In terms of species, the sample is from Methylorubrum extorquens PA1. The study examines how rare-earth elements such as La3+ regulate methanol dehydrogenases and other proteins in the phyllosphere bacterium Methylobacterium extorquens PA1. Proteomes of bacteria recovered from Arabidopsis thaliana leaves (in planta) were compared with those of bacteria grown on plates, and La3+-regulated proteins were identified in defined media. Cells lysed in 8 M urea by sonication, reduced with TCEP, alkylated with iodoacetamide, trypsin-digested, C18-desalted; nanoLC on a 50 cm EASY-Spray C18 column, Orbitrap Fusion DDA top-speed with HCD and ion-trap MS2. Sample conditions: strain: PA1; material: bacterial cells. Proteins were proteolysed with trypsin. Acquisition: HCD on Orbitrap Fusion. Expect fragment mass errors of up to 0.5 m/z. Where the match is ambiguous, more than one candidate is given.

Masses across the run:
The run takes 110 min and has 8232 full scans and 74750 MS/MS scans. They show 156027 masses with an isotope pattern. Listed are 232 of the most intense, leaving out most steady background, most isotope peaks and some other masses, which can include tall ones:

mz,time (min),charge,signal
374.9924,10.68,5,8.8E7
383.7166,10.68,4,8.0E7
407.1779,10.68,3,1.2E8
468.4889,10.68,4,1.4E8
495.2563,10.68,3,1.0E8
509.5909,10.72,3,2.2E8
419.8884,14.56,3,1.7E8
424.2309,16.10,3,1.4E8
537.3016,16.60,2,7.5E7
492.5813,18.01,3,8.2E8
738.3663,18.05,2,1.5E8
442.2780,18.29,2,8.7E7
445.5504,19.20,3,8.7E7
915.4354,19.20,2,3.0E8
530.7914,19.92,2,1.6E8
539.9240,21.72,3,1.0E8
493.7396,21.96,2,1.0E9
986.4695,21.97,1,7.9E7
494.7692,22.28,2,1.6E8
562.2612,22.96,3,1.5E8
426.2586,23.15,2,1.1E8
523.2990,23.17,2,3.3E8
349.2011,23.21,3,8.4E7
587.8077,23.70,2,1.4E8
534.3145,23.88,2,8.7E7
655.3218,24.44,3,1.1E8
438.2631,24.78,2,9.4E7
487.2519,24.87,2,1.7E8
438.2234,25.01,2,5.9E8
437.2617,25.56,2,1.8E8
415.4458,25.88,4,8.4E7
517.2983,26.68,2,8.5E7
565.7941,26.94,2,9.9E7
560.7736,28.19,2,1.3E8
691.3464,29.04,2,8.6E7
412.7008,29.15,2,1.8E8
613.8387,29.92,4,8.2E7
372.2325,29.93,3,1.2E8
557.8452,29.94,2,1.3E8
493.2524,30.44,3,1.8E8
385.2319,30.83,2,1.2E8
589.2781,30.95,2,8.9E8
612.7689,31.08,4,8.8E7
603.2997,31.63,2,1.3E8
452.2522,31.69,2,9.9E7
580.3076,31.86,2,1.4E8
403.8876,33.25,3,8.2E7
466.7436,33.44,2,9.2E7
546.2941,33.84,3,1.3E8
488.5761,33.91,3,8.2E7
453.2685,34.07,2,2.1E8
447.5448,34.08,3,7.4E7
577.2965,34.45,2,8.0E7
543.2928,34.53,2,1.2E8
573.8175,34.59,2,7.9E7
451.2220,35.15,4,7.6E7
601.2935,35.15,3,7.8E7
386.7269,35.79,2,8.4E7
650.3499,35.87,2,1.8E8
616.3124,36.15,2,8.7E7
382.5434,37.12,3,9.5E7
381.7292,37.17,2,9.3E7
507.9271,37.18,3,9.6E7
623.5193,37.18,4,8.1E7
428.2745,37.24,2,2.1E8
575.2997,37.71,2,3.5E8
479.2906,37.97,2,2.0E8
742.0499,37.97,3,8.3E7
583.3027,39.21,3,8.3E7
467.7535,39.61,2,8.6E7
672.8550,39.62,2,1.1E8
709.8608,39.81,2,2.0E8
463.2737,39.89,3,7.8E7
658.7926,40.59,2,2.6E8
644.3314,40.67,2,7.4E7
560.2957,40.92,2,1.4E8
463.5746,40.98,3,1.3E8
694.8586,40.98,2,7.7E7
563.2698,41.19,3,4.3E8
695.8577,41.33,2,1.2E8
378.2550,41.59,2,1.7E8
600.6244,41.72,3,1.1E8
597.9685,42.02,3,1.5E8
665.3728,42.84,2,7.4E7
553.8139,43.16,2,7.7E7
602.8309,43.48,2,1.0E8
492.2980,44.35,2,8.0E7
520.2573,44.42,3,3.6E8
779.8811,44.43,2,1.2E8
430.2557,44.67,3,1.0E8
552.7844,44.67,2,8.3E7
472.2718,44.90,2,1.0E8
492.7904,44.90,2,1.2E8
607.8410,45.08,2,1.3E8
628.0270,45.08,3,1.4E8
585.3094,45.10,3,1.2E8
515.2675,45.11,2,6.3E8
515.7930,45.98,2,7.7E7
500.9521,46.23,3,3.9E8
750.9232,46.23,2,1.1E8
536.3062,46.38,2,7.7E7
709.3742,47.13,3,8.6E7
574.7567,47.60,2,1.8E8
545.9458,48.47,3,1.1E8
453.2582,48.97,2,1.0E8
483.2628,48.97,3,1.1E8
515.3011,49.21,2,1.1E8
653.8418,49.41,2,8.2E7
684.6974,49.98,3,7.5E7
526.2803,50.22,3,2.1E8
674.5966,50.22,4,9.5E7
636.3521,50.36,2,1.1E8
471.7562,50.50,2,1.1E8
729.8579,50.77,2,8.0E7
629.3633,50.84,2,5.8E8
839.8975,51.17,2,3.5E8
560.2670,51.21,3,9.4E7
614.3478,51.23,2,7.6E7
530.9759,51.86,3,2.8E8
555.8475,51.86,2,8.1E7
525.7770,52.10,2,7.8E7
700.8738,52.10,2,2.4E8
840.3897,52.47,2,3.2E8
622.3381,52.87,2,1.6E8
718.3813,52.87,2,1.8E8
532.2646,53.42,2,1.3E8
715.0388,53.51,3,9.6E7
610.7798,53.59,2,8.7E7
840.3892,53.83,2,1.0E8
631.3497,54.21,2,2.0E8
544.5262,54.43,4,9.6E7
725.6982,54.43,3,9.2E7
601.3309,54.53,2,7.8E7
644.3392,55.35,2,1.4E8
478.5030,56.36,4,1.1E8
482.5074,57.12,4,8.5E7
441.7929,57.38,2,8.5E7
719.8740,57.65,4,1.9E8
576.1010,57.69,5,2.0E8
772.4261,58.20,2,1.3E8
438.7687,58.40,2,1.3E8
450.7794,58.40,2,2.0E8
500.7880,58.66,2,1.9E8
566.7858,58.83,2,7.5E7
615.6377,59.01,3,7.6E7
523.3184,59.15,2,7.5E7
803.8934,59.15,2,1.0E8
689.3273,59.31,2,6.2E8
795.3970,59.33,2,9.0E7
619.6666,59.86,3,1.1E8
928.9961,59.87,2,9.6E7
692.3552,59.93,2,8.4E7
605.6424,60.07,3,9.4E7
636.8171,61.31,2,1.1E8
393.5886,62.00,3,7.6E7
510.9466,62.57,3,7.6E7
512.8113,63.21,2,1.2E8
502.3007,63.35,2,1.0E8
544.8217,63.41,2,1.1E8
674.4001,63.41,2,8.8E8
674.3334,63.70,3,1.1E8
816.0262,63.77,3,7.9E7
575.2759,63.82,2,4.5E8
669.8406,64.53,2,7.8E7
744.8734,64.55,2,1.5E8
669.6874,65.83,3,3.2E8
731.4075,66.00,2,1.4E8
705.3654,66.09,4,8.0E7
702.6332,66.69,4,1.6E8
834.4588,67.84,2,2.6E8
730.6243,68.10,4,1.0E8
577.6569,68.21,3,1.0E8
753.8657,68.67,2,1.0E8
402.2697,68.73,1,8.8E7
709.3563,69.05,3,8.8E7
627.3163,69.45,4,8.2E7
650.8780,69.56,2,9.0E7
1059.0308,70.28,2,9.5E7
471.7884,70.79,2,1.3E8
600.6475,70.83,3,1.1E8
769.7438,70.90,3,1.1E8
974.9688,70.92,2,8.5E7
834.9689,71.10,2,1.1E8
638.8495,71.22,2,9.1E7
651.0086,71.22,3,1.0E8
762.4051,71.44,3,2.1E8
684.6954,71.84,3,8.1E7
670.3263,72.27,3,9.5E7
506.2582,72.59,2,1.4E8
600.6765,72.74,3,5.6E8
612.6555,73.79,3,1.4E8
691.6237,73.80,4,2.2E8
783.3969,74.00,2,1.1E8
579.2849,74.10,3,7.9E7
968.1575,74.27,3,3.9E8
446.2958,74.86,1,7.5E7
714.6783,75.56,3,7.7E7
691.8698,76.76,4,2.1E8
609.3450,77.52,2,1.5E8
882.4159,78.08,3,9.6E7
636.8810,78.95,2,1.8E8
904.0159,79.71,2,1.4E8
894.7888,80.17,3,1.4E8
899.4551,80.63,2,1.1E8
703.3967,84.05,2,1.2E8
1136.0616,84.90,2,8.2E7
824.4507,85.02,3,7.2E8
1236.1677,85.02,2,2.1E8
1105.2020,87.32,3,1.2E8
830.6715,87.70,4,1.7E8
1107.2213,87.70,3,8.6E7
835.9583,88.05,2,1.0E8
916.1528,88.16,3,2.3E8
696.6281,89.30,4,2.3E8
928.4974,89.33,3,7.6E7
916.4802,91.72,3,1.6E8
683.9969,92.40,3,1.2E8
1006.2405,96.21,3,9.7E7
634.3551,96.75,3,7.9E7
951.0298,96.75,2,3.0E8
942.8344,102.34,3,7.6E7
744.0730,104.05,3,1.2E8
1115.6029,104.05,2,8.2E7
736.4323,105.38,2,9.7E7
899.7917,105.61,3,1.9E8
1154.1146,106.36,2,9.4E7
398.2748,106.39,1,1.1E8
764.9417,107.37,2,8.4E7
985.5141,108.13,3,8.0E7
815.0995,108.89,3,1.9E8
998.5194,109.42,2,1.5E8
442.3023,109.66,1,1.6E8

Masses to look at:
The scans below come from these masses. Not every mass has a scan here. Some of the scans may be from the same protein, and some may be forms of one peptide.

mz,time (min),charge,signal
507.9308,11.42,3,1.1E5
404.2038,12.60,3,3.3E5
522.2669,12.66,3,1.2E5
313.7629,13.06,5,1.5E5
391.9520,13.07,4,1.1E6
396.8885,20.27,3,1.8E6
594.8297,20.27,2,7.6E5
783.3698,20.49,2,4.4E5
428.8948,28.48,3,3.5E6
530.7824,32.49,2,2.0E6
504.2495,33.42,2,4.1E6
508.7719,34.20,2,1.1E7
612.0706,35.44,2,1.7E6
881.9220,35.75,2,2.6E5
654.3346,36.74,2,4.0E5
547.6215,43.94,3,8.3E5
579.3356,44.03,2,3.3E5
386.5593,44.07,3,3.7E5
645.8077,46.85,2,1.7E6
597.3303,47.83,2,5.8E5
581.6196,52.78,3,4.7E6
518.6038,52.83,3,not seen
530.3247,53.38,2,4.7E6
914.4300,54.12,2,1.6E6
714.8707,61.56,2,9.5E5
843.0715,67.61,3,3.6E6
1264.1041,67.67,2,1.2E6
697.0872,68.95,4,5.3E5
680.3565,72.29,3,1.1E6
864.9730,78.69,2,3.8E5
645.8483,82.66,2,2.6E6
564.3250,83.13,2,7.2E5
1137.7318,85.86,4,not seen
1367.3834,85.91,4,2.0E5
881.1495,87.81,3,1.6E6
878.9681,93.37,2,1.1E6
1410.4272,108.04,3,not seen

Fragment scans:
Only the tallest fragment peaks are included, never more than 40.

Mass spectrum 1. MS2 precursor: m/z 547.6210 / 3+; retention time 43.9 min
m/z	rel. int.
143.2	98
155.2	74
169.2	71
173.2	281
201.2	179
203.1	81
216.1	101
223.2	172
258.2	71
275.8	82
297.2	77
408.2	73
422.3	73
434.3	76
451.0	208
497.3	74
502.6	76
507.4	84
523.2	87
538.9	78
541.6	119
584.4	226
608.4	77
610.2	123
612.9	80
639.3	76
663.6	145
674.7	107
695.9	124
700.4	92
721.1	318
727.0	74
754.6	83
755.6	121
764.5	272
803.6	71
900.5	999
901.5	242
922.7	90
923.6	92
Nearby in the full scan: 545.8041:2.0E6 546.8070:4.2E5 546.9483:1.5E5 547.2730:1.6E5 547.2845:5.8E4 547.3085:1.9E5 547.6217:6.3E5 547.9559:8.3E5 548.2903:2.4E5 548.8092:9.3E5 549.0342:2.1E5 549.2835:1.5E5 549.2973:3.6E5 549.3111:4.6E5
Proposed sequence: ISDTGPGIPEELREK
Chance of being right: 99%
Other possibilities: none close
Source protein: histidine kinase (KEC54_15900, A0A1P8QT96, Methylorubrum extorquens)
Annotated peaks:
  173.2 a_2
  201.2 b_2
  258.2 y_2-H2O
  451.0 y_7²⁺
  507.4 y_8²⁺
  584.4 y_10²⁺
  612.9 y_11²⁺
  663.6 y_12²⁺
  674.7 b_13-H2O²⁺ or y_5
  721.1 y_13²⁺
  755.6 y_14-H2O²⁺
  764.5 y_14²⁺
  803.6 y_6
  900.5 y_7
  901.5 y_7 13C

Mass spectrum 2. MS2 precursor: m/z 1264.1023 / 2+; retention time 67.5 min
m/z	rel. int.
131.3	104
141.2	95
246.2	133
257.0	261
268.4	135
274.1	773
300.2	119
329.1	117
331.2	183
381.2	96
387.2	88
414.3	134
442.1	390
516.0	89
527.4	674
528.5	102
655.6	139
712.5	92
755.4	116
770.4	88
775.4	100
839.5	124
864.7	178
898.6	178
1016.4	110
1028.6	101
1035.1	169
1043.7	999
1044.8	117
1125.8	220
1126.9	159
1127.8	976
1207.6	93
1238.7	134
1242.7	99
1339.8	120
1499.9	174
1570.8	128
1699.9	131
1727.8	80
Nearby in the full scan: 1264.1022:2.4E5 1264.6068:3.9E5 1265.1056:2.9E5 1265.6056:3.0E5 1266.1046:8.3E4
Proposed sequence: IC[Carbamidomethyl]PAPC[Carbamidomethyl]EEAC[Carbamidomethyl]TLNLENQPVAIK
Chance of being right: 99%
Other possibilities: none close
Source protein: Glutamate synthase subunit beta (KEC54_18005, A0AAX3WBY2, Methylorubrum extorquens)
Annotated peaks:
  246.2 a_2
  274.1 b_2
  331.2 y_3
  414.3 a_4
  442.1 b_4
  527.4 y_5
  528.5 y_5 13C
  655.6 y_6
  898.6 y_8
  1028.6 b_9
  1043.7 y_18²⁺
  1125.8 y_10
  1126.9 y_10 13C
  1127.8 y_20²⁺
  1207.6 y_21²⁺
  1238.7 y_11
  1339.8 y_12
  1499.9 y_13
  1570.8 y_14
  1699.9 y_15

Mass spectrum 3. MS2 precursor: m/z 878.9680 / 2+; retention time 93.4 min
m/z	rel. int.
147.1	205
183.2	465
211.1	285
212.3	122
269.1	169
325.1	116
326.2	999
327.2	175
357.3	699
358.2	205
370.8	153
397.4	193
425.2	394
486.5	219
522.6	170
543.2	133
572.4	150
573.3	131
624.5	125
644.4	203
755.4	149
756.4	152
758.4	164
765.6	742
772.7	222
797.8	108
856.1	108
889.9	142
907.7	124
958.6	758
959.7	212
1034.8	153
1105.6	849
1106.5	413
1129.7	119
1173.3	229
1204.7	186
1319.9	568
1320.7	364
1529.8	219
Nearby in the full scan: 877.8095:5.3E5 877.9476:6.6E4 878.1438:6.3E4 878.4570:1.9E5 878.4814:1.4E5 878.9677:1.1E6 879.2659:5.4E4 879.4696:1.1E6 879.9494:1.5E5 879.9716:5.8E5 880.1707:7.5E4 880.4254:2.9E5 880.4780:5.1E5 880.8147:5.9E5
Proposed sequence: GGIPIDVFWQTGEPLK
Chance of being right: 99%
Other possibilities: none close
Source protein: NADPH-dependent 7-cyano-7-deazaguanine reductase (queF, A9W6G8, Methylorubrum extorquens)
Annotated peaks:
  147.1 y_1
  325.1 b_4
  357.3 y_3
  358.2 y_3 13C
  486.5 y_4
  543.2 y_5
  624.5 a_7
  644.4 y_6
  755.4 y_7-NH3
  756.4 y_13-H2O²⁺
  765.6 y_13²⁺
  772.7 y_7
  958.6 y_8
  959.7 y_8 13C
  1105.6 y_9
  1106.5 y_9 13C
  1204.7 y_10
  1319.9 y_11
  1320.7 y_11 13C
  1529.8 y_13

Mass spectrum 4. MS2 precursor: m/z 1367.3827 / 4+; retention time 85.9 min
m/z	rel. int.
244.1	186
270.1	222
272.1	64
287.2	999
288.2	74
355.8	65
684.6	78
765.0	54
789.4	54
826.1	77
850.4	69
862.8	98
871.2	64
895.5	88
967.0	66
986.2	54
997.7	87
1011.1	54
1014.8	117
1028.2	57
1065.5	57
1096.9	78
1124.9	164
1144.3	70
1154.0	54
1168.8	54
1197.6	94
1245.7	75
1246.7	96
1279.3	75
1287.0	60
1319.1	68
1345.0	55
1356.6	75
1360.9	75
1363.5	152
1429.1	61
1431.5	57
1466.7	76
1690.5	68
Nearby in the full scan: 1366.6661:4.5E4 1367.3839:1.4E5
Proposed sequence: none found

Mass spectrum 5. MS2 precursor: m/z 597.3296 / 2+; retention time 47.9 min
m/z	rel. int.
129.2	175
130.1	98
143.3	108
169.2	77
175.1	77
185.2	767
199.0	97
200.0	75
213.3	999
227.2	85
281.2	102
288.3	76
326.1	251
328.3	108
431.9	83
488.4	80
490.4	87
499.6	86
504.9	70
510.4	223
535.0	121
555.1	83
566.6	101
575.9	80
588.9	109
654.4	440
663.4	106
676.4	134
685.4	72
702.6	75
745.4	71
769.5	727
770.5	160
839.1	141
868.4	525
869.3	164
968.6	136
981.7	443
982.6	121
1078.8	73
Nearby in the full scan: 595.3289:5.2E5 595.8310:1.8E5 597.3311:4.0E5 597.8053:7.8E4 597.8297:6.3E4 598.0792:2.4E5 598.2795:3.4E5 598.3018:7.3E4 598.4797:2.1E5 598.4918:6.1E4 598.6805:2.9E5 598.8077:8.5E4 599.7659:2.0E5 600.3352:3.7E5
Proposed sequence: VLIVDGSATYR
Chance of being right: 99%
Other possibilities: none close
Source protein: histidine kinase (KEC54_15900, A0A1P8QT96, Methylorubrum extorquens)
Annotated peaks:
  175.1 y_1
  185.2 a_2
  213.3 b_2
  326.1 b_3
  510.4 y_4
  654.4 y_6
  769.5 y_7
  770.5 y_7 13C
  868.4 y_8
  869.3 y_8 13C
  981.7 y_9
  982.6 y_9 13C

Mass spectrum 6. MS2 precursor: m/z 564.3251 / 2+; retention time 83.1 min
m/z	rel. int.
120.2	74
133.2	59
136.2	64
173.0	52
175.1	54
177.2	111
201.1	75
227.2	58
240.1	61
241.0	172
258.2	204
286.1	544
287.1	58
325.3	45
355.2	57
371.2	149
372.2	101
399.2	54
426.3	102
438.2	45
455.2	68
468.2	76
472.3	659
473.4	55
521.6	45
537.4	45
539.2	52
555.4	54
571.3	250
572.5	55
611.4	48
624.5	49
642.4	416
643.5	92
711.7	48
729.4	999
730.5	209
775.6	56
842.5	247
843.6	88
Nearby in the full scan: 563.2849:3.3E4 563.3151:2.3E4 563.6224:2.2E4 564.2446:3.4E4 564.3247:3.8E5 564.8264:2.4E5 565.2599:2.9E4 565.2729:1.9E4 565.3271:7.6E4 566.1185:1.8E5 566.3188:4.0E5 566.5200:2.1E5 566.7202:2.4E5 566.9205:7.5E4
Proposed sequence: TALIDPTQLR
Chance of being right: 95%
Other possibilities: none close
Source protein: Uncharacterized protein (KEC54_19920, A0AAX3WB26, Methylorubrum extorquens)
Annotated peaks:
  173.0 b_2
  175.1 y_1
  258.2 a_3
  286.1 b_3
  371.2 a_4
  555.4 prec-H2O²⁺
  611.4 b_6
  729.4 y_6
  730.5 y_6 13C
  842.5 y_7
  843.6 y_7 13C

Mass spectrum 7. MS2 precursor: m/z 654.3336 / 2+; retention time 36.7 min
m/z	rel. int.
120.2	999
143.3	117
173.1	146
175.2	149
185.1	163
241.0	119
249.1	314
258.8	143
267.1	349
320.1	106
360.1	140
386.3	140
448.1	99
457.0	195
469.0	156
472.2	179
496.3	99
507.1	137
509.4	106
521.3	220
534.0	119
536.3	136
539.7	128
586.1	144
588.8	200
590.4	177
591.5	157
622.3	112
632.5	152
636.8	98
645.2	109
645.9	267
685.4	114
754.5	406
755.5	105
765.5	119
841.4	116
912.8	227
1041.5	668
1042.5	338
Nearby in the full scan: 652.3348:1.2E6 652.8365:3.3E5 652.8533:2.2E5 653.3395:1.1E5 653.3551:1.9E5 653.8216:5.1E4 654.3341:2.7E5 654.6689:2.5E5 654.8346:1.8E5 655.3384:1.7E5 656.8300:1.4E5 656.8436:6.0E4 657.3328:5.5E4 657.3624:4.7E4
Proposed sequence: TQRPVTASAEFT
Chance of being right: 80%
Other possibilities: TQRPATVSAEFT [10%]
Annotated peaks for the first candidate:
  267.1 y_2
  386.3 b_3
  457.0 b_9²⁺
  521.3 b_10²⁺
  536.3 y_5-H2O
  539.7 y_10²⁺
  645.2 prec-H2O²⁺
  754.5 b_7
  755.5 b_7 13C
  841.4 b_8
  1041.5 b_10
  1042.5 b_10 13C

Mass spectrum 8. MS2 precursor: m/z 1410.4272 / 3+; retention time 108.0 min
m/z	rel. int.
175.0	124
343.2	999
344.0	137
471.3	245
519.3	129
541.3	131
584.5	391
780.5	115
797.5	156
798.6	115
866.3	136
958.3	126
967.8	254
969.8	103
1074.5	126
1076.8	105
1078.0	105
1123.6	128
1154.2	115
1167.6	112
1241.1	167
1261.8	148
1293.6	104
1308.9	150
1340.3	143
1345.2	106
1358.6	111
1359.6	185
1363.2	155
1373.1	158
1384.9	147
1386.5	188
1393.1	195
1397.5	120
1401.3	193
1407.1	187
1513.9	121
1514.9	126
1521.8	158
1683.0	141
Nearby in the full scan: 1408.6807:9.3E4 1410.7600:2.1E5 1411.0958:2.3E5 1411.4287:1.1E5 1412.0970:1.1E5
Proposed sequence: VAAPVYSHLVYDVVPGEEQVIESPDILIVEGLNVLQPAR isolated at M+1
Chance of being right: 90%
Other possibilities: none close
Source protein: Pantothenate kinase (coaA, A0A1P8QU02, Methylorubrum extorquens)
Annotated peaks:
  343.2 y_3
  471.3 y_4
  519.3 b_10²⁺
  584.5 y_5
  780.5 y_7-NH3
  797.5 y_7
  967.8 y_9
  1308.9 y_12
  1358.6 y_25²⁺
  1513.9 b_14
  1514.9 y_28²⁺

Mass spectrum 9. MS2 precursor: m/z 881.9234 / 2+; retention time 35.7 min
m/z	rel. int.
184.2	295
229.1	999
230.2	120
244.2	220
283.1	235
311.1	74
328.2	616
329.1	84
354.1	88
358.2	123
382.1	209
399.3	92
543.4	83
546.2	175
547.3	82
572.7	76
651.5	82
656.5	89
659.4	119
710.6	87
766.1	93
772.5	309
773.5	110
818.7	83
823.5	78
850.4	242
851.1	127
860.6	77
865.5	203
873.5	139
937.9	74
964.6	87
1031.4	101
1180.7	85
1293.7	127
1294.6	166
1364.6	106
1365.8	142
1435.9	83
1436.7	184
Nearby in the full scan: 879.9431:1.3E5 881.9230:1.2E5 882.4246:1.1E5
Proposed sequence: [Carbamidomethyl]-GNVAANDQNYLTSNPK
Chance of being right: 70%
Other possibilities: none close
Source protein: Glutamate synthase subunit beta (KEC54_18005, A0AAX3WBY2, Methylorubrum extorquens), if the peptide is right
Annotated peaks:
  229.1 b_2
  244.2 y_2
  311.1 b_3-NH3
  328.2 b_3
  358.2 y_3
  382.1 b_4-NH3
  399.3 b_4
  546.2 y_5
  547.3 y_5 13C
  659.4 y_6
  1293.7 y_11
  1364.6 y_12
  1435.9 y_13

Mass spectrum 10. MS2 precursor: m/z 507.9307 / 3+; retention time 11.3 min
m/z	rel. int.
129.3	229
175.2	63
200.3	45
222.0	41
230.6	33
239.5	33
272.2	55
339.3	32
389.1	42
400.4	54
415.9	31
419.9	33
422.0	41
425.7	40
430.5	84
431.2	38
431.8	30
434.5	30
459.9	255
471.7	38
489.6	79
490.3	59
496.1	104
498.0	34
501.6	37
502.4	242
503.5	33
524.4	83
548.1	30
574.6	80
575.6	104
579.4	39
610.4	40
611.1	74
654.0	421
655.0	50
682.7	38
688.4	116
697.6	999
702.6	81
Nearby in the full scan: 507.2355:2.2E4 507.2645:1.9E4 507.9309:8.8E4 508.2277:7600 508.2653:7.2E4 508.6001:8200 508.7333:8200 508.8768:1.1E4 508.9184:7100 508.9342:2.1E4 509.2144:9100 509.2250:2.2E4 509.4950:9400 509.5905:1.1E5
Proposed sequence: KSSATEGPSGAAFRR
Chance of being right: 99%
Other possibilities: none close
Source protein: histidine kinase (KEC54_15900, A0A1P8QT96, Methylorubrum extorquens)
Annotated peaks:
  175.2 y_1
  459.9 y_9²⁺
  524.4 y_10²⁺
  610.4 y_12²⁺
  654.0 y_13²⁺
  688.4 y_14-H2O²⁺
  697.6 y_14²⁺

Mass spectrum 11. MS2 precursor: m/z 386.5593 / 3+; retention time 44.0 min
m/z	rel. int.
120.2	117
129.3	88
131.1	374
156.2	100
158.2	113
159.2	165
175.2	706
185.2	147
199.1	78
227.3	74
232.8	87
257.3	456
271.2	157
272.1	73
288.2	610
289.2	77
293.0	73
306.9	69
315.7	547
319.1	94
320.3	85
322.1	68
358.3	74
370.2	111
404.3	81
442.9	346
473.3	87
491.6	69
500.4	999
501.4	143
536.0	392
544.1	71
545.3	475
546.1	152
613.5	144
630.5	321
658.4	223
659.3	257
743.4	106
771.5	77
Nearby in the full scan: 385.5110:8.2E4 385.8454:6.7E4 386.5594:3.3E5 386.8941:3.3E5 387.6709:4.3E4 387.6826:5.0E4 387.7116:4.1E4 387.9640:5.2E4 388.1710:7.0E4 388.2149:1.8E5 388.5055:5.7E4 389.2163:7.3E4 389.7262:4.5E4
Proposed sequence: SADRDLLVLR
Chance of being right: 99%
Other possibilities: none close
Source protein: histidine kinase (KEC54_15900, A0A1P8QT96, Methylorubrum extorquens)
Annotated peaks:
  131.1 a_2
  158.2 y_1-NH3
  159.2 b_2
  175.2 y_1
  271.2 y_2-NH3
  288.2 y_2
  442.9 y_7²⁺
  491.6 y_8-H2O²⁺
  500.4 y_4
  501.4 y_4 13C
  536.0 y_9²⁺
  545.3 b_5
  546.1 b_5 13C
  613.5 y_5
  658.4 b_6
  771.5 b_7

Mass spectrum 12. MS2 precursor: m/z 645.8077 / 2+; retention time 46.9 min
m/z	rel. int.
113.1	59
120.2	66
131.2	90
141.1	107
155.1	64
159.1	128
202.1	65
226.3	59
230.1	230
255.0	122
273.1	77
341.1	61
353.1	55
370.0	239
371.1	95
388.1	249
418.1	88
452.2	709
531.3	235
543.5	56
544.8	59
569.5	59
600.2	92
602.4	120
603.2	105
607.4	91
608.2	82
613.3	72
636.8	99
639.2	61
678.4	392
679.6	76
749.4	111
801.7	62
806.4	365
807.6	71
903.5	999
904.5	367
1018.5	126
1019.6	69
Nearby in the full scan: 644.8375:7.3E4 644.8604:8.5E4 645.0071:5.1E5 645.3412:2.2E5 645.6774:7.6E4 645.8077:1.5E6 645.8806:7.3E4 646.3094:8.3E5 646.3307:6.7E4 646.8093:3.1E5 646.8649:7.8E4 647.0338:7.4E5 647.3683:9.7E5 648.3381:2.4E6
Proposed sequence: GTNDPGAFLNER
Chance of being right: 99%
Other possibilities: none close
Source protein: Beta-ketoacyl-ACP synthase (KEC54_26090, A0AAX3WDR4, Methylorubrum extorquens)
Annotated peaks:
  120.2 F immonium
  141.1 b_2-H2O
  159.1 b_2
  255.0 b_3-H2O
  273.1 b_3
  370.0 b_4-H2O
  388.1 b_4
  418.1 y_3
  452.2 y_8²⁺
  531.3 y_4
  613.3 b_7
  636.8 prec-H2O²⁺
  678.4 y_5
  749.4 y_6
  806.4 y_7
  807.6 y_7 13C
  903.5 y_8
  904.5 y_8 13C
  1018.5 y_9
  1019.6 y_9 13C

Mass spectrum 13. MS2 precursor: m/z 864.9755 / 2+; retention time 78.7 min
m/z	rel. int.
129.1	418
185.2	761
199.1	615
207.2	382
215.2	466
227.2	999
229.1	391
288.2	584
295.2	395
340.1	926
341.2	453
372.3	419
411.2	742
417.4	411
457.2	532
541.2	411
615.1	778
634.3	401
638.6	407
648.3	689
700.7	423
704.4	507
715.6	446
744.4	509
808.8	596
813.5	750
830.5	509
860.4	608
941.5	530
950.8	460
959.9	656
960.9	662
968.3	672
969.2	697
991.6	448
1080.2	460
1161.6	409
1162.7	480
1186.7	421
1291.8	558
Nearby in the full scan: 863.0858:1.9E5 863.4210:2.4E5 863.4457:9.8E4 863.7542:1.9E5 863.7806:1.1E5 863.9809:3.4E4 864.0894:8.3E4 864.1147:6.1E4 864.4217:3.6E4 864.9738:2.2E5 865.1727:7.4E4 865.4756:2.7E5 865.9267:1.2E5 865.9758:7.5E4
Proposed sequence: LLLVEDSETQALELR
Chance of being right: 90%
Other possibilities: none close
Source protein: histidine kinase (KEC54_15900, A0A1P8QT96, Methylorubrum extorquens)
Annotated peaks:
  199.1 a_2
  227.2 b_2
  288.2 y_2
  340.1 b_3
  417.4 y_3
  830.5 y_7
  1161.6 y_10

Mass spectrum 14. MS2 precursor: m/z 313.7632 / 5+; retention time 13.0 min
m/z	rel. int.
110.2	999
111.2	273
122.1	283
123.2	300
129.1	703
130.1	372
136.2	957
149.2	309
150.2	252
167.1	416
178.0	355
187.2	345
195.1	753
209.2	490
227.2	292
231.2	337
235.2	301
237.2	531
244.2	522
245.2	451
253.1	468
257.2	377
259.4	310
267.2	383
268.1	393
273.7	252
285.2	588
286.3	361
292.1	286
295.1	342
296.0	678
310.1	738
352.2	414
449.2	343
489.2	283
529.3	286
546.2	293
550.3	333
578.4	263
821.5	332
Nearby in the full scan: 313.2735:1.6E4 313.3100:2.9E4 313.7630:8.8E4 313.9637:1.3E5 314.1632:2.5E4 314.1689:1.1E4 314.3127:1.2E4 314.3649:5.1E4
Proposed sequence: VGHDVHVYEREPK
Chance of being right: 98%
Other possibilities: none close
Source protein: Glutamate synthase subunit beta (KEC54_18005, A0AAX3WBY2, Methylorubrum extorquens)
Annotated peaks:
  110.2 H immonium
  129.1 a_2 or y_1-H2O
  136.2 Y immonium
  227.2 y_2-NH3
  244.2 y_2
  489.2 y_12³⁺
  529.3 y_4
  821.5 y_6

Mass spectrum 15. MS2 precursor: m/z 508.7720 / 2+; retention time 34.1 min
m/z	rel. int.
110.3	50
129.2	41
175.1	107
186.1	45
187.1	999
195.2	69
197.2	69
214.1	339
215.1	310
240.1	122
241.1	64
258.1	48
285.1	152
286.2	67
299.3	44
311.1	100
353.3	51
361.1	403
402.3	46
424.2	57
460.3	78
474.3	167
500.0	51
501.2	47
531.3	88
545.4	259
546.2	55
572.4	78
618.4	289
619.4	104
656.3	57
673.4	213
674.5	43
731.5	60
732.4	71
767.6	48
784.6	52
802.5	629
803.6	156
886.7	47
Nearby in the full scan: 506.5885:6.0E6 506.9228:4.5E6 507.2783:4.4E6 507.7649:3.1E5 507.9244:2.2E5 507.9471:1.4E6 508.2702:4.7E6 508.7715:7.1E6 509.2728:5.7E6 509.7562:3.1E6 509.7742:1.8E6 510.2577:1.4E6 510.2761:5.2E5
Proposed sequence: TIEQAIADR
Chance of being right: 99%
Other possibilities: none close
Source protein: Glutamate synthase subunit beta (KEC54_18005, A0AAX3WBY2, Methylorubrum extorquens)
Annotated peaks:
  175.1 y_1
  187.1 a_2
  197.2 b_2-H2O
  361.1 y_3
  474.3 y_4
  545.4 y_5
  546.2 y_5 13C
  673.4 y_6
  674.5 y_6 13C
  802.5 y_7
  803.6 y_7 13C

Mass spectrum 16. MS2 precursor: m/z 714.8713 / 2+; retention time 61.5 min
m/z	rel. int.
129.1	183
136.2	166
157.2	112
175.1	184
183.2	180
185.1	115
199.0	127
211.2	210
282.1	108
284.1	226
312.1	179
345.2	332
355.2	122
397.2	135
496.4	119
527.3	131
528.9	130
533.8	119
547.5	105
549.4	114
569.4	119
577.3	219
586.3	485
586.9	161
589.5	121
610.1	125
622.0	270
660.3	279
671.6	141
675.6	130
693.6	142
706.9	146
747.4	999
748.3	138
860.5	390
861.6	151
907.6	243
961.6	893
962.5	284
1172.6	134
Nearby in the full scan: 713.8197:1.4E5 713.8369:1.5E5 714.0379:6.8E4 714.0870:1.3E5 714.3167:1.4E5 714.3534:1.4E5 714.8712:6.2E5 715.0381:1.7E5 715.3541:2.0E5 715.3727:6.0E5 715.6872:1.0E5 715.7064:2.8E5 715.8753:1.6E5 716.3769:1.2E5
Proposed sequence: ADAPLTLSAEDIGR
Chance of being right: 99%
Other possibilities: none close
Source protein: Pantothenate kinase (coaA, A0A1P8QU02, Methylorubrum extorquens)
Annotated peaks:
  157.2 y_1-H2O
  175.1 y_1
  345.2 y_3
  355.2 b_4
  569.4 b_6
  586.3 y_11²⁺
  622.0 y_12²⁺
  660.3 y_6
  747.4 y_7
  748.3 y_7 13C
  860.5 y_8
  861.6 y_8 13C
  961.6 y_9
  962.5 y_9 13C

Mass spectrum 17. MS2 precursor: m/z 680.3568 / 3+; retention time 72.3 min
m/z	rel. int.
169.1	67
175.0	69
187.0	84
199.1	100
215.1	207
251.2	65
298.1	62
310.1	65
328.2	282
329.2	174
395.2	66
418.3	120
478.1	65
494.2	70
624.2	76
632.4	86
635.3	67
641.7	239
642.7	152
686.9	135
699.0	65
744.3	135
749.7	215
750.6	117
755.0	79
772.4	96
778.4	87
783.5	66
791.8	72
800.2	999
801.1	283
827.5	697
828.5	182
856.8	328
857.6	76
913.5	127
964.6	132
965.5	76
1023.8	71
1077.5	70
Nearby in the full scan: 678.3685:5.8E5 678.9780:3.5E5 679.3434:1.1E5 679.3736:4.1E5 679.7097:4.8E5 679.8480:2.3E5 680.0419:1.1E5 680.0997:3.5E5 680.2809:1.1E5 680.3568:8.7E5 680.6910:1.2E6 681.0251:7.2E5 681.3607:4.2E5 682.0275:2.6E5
Proposed sequence: VDLITTDGFLHPNAELQR
Chance of being right: 99%
Other possibilities: none close
Source protein: Pantothenate kinase (coaA, A0A1P8QU02, Methylorubrum extorquens)
Annotated peaks:
  175.0 y_1
  187.0 a_2
  215.1 b_2
  310.1 b_3-H2O
  328.2 b_3
  632.4 y_11-H2O²⁺
  641.7 y_11²⁺ or y_17-H2O³⁺
  699.0 y_12²⁺
  749.7 y_13²⁺
  800.2 y_14²⁺
  827.5 y_7
  828.5 y_7 13C
  856.8 y_15²⁺
  964.6 y_8
  965.5 y_8 13C
  1077.5 y_9

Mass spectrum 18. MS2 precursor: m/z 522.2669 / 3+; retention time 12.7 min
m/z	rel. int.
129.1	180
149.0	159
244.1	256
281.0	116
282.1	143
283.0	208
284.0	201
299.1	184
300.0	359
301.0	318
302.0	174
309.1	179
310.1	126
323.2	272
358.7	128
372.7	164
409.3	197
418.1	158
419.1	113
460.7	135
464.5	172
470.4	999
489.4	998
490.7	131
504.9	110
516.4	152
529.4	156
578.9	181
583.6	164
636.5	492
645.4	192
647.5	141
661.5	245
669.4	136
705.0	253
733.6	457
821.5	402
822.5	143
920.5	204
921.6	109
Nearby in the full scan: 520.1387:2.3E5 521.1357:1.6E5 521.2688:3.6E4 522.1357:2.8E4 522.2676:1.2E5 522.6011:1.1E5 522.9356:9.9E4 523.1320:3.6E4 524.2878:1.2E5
Same neutral mass as scan 14, at another charge and at about the same time. The peaks in common include that scan's y_2, y_6 and y_12³⁺.
Proposed sequence: VGHDVHVYEREPK
Chance of being right: 99%
Other possibilities: none close
Source protein: Glutamate synthase subunit beta (KEC54_18005, A0AAX3WBY2, Methylorubrum extorquens)
Annotated peaks:
  129.1 a_2 or y_1-H2O
  244.1 y_2
  323.2 b_6²⁺
  372.7 b_7²⁺
  409.3 b_4
  460.7 y_7²⁺
  470.4 y_11³⁺
  489.4 y_12³⁺
  516.4 prec-H2O³⁺
  529.4 y_4 or y_8²⁺
  578.9 y_9²⁺
  636.5 y_10²⁺
  645.4 b_6
  661.5 b_11²⁺
  705.0 y_11²⁺
  733.6 y_12²⁺
  821.5 y_6
  822.5 y_6 13C
  920.5 y_7
  921.6 y_7 13C

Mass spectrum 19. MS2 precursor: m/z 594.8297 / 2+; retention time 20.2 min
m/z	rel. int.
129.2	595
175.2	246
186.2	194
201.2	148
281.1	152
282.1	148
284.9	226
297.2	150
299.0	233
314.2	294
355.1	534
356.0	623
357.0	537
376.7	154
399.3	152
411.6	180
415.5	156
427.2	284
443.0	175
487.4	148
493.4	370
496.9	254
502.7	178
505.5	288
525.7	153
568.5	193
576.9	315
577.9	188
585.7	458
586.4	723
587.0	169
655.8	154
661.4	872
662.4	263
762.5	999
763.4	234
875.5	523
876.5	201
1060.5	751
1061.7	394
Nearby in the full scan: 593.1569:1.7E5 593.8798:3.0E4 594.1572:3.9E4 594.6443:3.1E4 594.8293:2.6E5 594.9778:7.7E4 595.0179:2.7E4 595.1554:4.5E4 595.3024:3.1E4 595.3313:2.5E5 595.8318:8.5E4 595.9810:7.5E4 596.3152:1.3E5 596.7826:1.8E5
Proposed sequence: KGQLTGVVC[Carbamidomethyl]AR
Chance of being right: 99%
Other possibilities: none close
Source protein: Glutamate synthase subunit beta (KEC54_18005, A0AAX3WBY2, Methylorubrum extorquens)
Annotated peaks:
  175.2 y_1
  186.2 b_2
  297.2 b_3-NH3
  314.2 b_3
  399.3 a_4
  427.2 b_4
  487.4 y_4-H2O
  505.5 y_4
  568.5 b_6-NH3
  585.7 prec-H2O²⁺
  661.4 y_6
  662.4 y_6 13C
  762.5 y_7
  763.4 y_7 13C
  875.5 y_8
  876.5 y_8 13C
  1060.5 y_10
  1061.7 y_10 13C

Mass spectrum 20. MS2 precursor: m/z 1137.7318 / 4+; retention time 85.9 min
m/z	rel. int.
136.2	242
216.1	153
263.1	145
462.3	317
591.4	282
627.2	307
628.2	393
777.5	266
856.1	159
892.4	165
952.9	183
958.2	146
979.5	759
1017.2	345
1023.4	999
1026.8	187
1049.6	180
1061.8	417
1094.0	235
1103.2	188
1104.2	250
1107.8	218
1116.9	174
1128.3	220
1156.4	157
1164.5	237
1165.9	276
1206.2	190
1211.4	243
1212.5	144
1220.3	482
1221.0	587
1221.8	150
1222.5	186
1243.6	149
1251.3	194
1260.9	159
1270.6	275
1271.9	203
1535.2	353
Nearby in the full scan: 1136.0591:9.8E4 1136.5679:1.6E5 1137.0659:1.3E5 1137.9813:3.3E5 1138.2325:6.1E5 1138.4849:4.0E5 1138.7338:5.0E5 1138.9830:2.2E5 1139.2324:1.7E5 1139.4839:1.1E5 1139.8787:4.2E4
Proposed sequence: C[Carbamidomethyl]MDC[Carbamidomethyl]GIPFC[Carbamidomethyl]HGPTGC[Carbamidomethyl]PVHNQIPDWNDLVYQSDWEEASR
Chance of being right: 60%
Other possibilities: none close
Source protein: Glutamate synthase subunit beta (KEC54_18005, A0AAX3WBY2, Methylorubrum extorquens), if the peptide is right
Annotated peaks:
  136.2 Y immonium
  462.3 y_4
  591.4 y_5
  777.5 y_6
  892.4 y_7
  979.5 y_8
  1220.3 b_21²⁺
  1270.6 y_10

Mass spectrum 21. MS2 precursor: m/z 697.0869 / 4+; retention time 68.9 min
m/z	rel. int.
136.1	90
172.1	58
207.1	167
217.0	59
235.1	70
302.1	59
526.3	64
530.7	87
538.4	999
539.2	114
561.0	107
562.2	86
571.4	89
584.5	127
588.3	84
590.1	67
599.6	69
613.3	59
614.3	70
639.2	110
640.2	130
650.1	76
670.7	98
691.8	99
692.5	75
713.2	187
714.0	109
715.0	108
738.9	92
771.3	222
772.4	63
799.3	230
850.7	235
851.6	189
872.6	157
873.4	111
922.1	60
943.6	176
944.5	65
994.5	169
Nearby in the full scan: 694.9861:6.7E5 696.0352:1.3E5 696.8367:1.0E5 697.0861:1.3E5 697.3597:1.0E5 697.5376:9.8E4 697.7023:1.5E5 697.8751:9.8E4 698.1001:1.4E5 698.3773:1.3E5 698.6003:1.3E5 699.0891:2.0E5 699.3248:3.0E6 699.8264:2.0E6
Proposed sequence: unknown

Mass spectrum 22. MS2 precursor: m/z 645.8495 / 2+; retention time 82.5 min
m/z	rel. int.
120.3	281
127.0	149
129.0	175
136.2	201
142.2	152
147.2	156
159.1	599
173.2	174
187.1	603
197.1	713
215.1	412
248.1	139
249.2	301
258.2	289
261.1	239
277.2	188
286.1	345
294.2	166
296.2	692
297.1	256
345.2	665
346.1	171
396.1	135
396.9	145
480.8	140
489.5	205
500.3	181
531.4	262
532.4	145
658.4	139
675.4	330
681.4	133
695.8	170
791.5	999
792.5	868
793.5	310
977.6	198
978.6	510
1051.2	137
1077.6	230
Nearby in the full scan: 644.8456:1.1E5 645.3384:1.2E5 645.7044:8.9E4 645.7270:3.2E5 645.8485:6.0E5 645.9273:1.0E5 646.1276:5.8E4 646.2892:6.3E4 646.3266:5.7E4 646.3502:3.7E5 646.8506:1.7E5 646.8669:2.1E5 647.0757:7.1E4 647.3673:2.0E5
Proposed sequence: LTVWPYWPTK
Chance of being right: 99%
Other possibilities: none close
Source protein: Glutamate synthase subunit beta (KEC54_18005, A0AAX3WBY2, Methylorubrum extorquens)
Annotated peaks:
  129.0 y_1-H2O
  136.2 Y immonium
  147.2 y_1
  159.1 W immonium
  187.1 a_2
  197.1 b_2-H2O
  215.1 b_2
  248.1 y_2
  286.1 a_3
  296.2 b_3-H2O
  345.2 y_3
  396.1 y_6²⁺
  489.5 y_7²⁺
  500.3 b_4
  531.4 y_4
  791.5 y_6
  977.6 y_7

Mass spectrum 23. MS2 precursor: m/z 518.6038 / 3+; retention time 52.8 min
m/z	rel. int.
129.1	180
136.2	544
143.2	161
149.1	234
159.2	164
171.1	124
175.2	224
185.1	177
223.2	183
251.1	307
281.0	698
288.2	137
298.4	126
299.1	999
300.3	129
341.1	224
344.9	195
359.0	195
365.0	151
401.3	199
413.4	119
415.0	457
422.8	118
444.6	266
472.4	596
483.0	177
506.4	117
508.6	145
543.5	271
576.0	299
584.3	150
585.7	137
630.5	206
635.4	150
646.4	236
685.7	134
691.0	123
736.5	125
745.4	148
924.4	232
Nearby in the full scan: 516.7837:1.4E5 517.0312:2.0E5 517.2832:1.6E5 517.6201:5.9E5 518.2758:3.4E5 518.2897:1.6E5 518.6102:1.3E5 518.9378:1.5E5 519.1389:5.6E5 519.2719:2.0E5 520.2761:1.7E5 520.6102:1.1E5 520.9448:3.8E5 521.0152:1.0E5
Proposed sequence: KGFPESYDSAALLR
Chance of being right: 99%
Other possibilities: none close
Source protein: Pantothenate kinase (coaA, A0A1P8QU02, Methylorubrum extorquens)
Annotated peaks:
  136.2 Y immonium
  175.2 y_1
  288.2 y_2
  401.3 y_3
  472.4 y_4
  506.4 b_9²⁺
  543.5 y_5
  630.5 y_6
  646.4 b_6
  745.4 y_7
  924.4 b_8

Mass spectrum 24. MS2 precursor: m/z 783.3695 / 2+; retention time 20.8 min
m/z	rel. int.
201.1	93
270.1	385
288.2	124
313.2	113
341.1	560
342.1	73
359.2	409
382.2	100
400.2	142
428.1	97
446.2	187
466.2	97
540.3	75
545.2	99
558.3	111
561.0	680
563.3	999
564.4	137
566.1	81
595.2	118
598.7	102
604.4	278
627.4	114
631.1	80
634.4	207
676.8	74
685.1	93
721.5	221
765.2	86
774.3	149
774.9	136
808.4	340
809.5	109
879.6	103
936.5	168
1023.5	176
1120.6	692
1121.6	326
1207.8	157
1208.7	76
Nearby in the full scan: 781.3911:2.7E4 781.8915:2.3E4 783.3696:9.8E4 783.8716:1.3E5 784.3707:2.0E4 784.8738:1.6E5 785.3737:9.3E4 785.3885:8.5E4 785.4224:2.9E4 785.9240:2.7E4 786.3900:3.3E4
Proposed sequence: [Formyl]-TASASPSGASSAPPGHR
Chance of being right: 90%
Other possibilities: none close
Source protein: histidine kinase (KEC54_15900, A0A1P8QT96, Methylorubrum extorquens)
Annotated peaks:
  201.1 b_2
  270.1 b_3-H2O
  288.2 b_3
  341.1 b_4-H2O
  359.2 b_4
  428.1 b_5-H2O
  446.2 b_5
  466.2 y_4
  561.0 y_12²⁺
  563.3 y_5
  564.4 y_5 13C
  604.4 y_13²⁺
  634.4 y_6
  721.5 y_7
  774.3 prec-H2O²⁺
  808.4 y_8
  809.5 y_8 13C
  879.6 y_9
  936.5 y_10
  1023.5 y_11
  1120.6 y_12
  1121.6 y_12 13C
  1207.8 y_13
  1208.7 y_13 13C

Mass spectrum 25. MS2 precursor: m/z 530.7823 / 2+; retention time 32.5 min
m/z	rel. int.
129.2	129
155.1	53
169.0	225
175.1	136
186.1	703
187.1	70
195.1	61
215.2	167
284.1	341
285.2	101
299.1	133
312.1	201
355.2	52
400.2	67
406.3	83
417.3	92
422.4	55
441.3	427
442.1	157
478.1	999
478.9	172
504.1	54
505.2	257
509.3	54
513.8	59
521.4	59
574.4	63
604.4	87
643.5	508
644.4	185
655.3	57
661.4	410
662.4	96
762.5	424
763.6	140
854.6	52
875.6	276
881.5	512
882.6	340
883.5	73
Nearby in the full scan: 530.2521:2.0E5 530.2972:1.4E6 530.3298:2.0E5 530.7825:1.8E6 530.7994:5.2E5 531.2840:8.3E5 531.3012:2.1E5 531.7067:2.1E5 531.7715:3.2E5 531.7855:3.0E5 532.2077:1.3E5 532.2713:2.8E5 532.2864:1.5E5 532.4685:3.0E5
Against scan 19, this peptide measures about 128.09 Da lighter. Shared peaks include that scan's y_1, y_4, y_6, y_7 and y_8. Moved by the same mass: scan 19's b_3 to 186.1 (b_2 here), b_4 to 299.1 (b_3 here).
Proposed sequence: GQLTGVVC[Carbamidomethyl]AR
Chance of being right: 99%
Other possibilities: none close
Source protein: Glutamate synthase subunit beta (KEC54_18005, A0AAX3WBY2, Methylorubrum extorquens)
Annotated peaks:
  169.0 b_2-NH3
  175.1 y_1
  186.1 b_2
  299.1 b_3
  400.2 b_4
  406.3 y_3
  505.2 y_4
  604.4 y_5
  655.3 b_7
  661.4 y_6
  662.4 y_6 13C
  762.5 y_7
  763.6 y_7 13C
  875.6 y_8

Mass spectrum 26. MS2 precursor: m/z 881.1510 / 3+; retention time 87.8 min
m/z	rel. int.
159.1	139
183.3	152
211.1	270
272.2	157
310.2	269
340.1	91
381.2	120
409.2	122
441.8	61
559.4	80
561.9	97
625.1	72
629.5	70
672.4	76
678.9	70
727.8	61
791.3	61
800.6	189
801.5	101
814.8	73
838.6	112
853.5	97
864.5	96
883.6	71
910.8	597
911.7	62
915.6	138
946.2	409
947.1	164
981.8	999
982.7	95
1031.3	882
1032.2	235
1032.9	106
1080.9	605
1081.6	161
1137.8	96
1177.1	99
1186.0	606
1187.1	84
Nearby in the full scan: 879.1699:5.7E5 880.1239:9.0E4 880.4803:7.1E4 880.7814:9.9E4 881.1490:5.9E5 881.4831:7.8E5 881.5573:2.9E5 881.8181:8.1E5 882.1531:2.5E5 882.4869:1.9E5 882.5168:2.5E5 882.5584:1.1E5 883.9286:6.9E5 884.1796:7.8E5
Proposed sequence: SALPLVVAAGGGERDYAVDGAILTGLR
Chance of being right: 99%
Other possibilities: none close
Source protein: Beta-ketoacyl-ACP synthase (KEC54_26090, A0AAX3WDR4, Methylorubrum extorquens)
Annotated peaks:
  159.1 b_2
  272.2 b_3
  559.4 y_5
  561.9 b_13²⁺
  672.4 y_6
  800.6 y_8
  801.5 y_8 13C
  814.8 b_17²⁺
  853.5 y_16²⁺
  910.8 y_18²⁺
  915.6 y_9
  946.2 y_19²⁺
  981.8 y_20²⁺
  1031.3 y_21²⁺
  1080.9 y_22²⁺
  1186.0 y_24²⁺

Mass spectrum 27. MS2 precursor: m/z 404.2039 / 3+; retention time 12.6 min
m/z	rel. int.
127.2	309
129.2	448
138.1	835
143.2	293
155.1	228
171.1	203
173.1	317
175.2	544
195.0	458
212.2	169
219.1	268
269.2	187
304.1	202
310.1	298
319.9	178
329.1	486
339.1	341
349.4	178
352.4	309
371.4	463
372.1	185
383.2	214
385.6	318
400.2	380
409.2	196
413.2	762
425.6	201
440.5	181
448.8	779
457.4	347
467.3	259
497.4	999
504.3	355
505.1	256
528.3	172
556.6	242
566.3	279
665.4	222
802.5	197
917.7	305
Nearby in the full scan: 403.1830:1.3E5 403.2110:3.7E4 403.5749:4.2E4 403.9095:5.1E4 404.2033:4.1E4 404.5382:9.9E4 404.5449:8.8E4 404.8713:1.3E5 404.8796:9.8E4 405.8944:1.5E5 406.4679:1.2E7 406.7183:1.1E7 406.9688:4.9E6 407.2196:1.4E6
Compared with scan 18, the neutral mass is about 354.19 Da lighter. The peaks in common include scan 18's b_4. Moved by the same mass, divided by the ion's charge: that scan's y_6 to 467.3 (y_3 here), y_7 to 566.3 (y_4 here), y_12²⁺ to 556.6 (y_9²⁺ here), y_12³⁺ to 371.4 (y_9³⁺ here).
Proposed sequence: VGHDVHVYER
Chance of being right: 99%
Other possibilities: none close
Source protein: Glutamate synthase subunit beta (KEC54_18005, A0AAX3WBY2, Methylorubrum extorquens)
Annotated peaks:
  129.2 a_2
  175.2 y_1
  304.1 y_2
  352.4 y_5²⁺ or y_8³⁺
  371.4 y_9³⁺
  409.2 b_4
  467.3 y_3
  556.6 y_9²⁺
  566.3 y_4
  802.5 y_6
  917.7 y_7

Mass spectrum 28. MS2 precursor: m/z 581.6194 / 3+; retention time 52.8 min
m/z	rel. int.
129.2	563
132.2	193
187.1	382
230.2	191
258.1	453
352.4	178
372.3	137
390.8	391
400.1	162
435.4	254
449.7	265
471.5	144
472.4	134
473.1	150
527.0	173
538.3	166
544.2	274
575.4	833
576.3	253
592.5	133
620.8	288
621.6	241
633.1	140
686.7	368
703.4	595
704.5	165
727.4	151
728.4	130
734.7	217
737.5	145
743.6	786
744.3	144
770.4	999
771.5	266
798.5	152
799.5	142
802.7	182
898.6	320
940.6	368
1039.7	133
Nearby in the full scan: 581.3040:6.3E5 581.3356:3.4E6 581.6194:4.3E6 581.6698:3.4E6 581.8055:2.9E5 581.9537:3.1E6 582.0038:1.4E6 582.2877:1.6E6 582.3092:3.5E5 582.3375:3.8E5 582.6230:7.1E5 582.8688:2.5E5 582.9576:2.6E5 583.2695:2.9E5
Proposed sequence: AWNMGWVKPEPSANR
Chance of being right: 99%
Other possibilities: none close
Source protein: Glutamate synthase subunit beta (KEC54_18005, A0AAX3WBY2, Methylorubrum extorquens)
Annotated peaks:
  230.2 a_2
  258.1 b_2
  372.3 b_3
  449.7 y_8²⁺
  527.0 b_9-H2O²⁺
  544.2 y_5
  592.5 y_10²⁺
  620.8 y_11²⁺
  686.7 y_12²⁺
  743.6 y_13²⁺
  770.4 y_7
  771.5 y_7 13C
  898.6 y_8

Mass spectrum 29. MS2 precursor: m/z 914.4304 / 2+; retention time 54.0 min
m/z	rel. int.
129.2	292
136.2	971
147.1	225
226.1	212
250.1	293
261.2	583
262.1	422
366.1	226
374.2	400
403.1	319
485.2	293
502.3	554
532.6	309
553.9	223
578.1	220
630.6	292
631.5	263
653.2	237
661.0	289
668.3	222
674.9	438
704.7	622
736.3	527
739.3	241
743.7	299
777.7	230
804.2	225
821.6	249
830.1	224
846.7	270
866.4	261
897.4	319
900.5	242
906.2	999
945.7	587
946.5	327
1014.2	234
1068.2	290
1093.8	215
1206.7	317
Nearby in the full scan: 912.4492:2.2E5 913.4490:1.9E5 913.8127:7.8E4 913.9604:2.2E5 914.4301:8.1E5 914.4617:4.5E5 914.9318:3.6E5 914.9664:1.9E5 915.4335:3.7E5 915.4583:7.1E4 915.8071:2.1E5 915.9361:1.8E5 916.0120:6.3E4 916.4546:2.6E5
Proposed sequence: not identified

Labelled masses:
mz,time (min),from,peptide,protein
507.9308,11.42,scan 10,KSSATEGPSGAAFRR,histidine kinase (A0A1P8QT96)
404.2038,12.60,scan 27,VGHDVHVYER,Glutamate synthase subunit beta (A0AAX3WBY2)
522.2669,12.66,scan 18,VGHDVHVYEREPK,Glutamate synthase subunit beta (A0AAX3WBY2)
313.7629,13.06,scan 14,VGHDVHVYEREPK,Glutamate synthase subunit beta (A0AAX3WBY2)
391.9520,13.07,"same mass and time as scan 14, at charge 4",VGHDVHVYEREPK,Glutamate synthase subunit beta (A0AAX3WBY2)
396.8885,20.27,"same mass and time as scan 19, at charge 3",KGQLTGVVC[Carbamidomethyl]AR,Glutamate synthase subunit beta (A0AAX3WBY2)
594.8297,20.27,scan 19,KGQLTGVVC[Carbamidomethyl]AR,Glutamate synthase subunit beta (A0AAX3WBY2)
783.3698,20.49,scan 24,[Formyl]-TASASPSGASSAPPGHR,histidine kinase (A0A1P8QT96)
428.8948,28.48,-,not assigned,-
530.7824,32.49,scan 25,GQLTGVVC[Carbamidomethyl]AR,Glutamate synthase subunit beta (A0AAX3WBY2)
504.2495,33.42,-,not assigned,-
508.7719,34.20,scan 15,TIEQAIADR,Glutamate synthase subunit beta (A0AAX3WBY2)
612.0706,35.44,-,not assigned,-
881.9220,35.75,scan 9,[Carbamidomethyl]-GNVAANDQNYLTSNPK (uncertain),"Glutamate synthase subunit beta (A0AAX3WBY2), if the peptide is right"
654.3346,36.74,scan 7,TQRPVTASAEFT (uncertain),-
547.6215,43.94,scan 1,ISDTGPGIPEELREK,histidine kinase (A0A1P8QT96)
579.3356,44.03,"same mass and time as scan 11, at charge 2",SADRDLLVLR,histidine kinase (A0A1P8QT96)
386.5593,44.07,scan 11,SADRDLLVLR,histidine kinase (A0A1P8QT96)
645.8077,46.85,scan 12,GTNDPGAFLNER,Beta-ketoacyl-ACP synthase (A0AAX3WDR4)
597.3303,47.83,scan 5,VLIVDGSATYR,histidine kinase (A0A1P8QT96)
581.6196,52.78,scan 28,AWNMGWVKPEPSANR,Glutamate synthase subunit beta (A0AAX3WBY2)
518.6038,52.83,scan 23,KGFPESYDSAALLR,coaA
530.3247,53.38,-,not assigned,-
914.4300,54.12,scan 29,not assigned,-
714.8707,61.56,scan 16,ADAPLTLSAEDIGR,coaA
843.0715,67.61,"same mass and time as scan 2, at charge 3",IC[Carbamidomethyl]PAPC[Carbamidomethyl]EEAC[Carbamidomethyl]TLNLENQPVAIK,Glutamate synthase subunit beta (A0AAX3WBY2)
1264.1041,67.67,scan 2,IC[Carbamidomethyl]PAPC[Carbamidomethyl]EEAC[Carbamidomethyl]TLNLENQPVAIK,Glutamate synthase subunit beta (A0AAX3WBY2)
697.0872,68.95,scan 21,not assigned,-
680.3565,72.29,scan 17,VDLITTDGFLHPNAELQR,coaA
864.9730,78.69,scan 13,LLLVEDSETQALELR,histidine kinase (A0A1P8QT96)
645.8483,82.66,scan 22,LTVWPYWPTK,Glutamate synthase subunit beta (A0AAX3WBY2)
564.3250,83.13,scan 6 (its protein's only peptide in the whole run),TALIDPTQLR,Uncharacterized protein (A0AAX3WB26) (rests on one peptide)
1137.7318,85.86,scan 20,C[Carbamidomethyl]MDC[Carbamidomethyl]GIPFC[Carbamidomethyl]HGPTGC[Carbamidomethyl]PVHNQIPDWNDLVYQSDWEEASR (uncertain),"Glutamate synthase subunit beta (A0AAX3WBY2), if the peptide is right"
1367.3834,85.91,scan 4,not assigned,-
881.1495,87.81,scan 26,SALPLVVAAGGGERDYAVDGAILTGLR,Beta-ketoacyl-ACP synthase (A0AAX3WDR4)
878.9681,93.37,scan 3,GGIPIDVFWQTGEPLK,queF
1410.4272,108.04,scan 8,VAAPVYSHLVYDVVPGEEQVIESPDILIVEGLNVLQPAR isolated at M+1,coaA

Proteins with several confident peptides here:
- Scans 1, 5, 10, 11, 13 and 24: 6 peptides of histidine kinase (KEC54_15900, A0A1P8QT96, Methylorubrum extorquens). These scans cover residues 2-33, 118-127, 136-150, 153-163 and 507-521 of its 577 residues.
- Scans 2, 14, 15, 18, 19, 22, 25, 27 and 28: 8 peptides of Glutamate synthase subunit beta (KEC54_18005, A0AAX3WBY2, Methylorubrum extorquens). These scans cover residues 98-143, 167-179, 330-339 and 366-376 of its 477 residues. Scans 9 and 20 may belong here too.
- Scans 8, 16, 17 and 23: 4 peptides of Pantothenate kinase (coaA, A0A1P8QU02, Methylorubrum extorquens). These scans cover residues 44-57, 141-158, 165-178 and 190-228 of its 337 residues.
- Scans 12 and 26: 2 peptides of Beta-ketoacyl-ACP synthase (KEC54_26090, A0AAX3WDR4, Methylorubrum extorquens). These scans cover residues 103-141 of its 386 residues.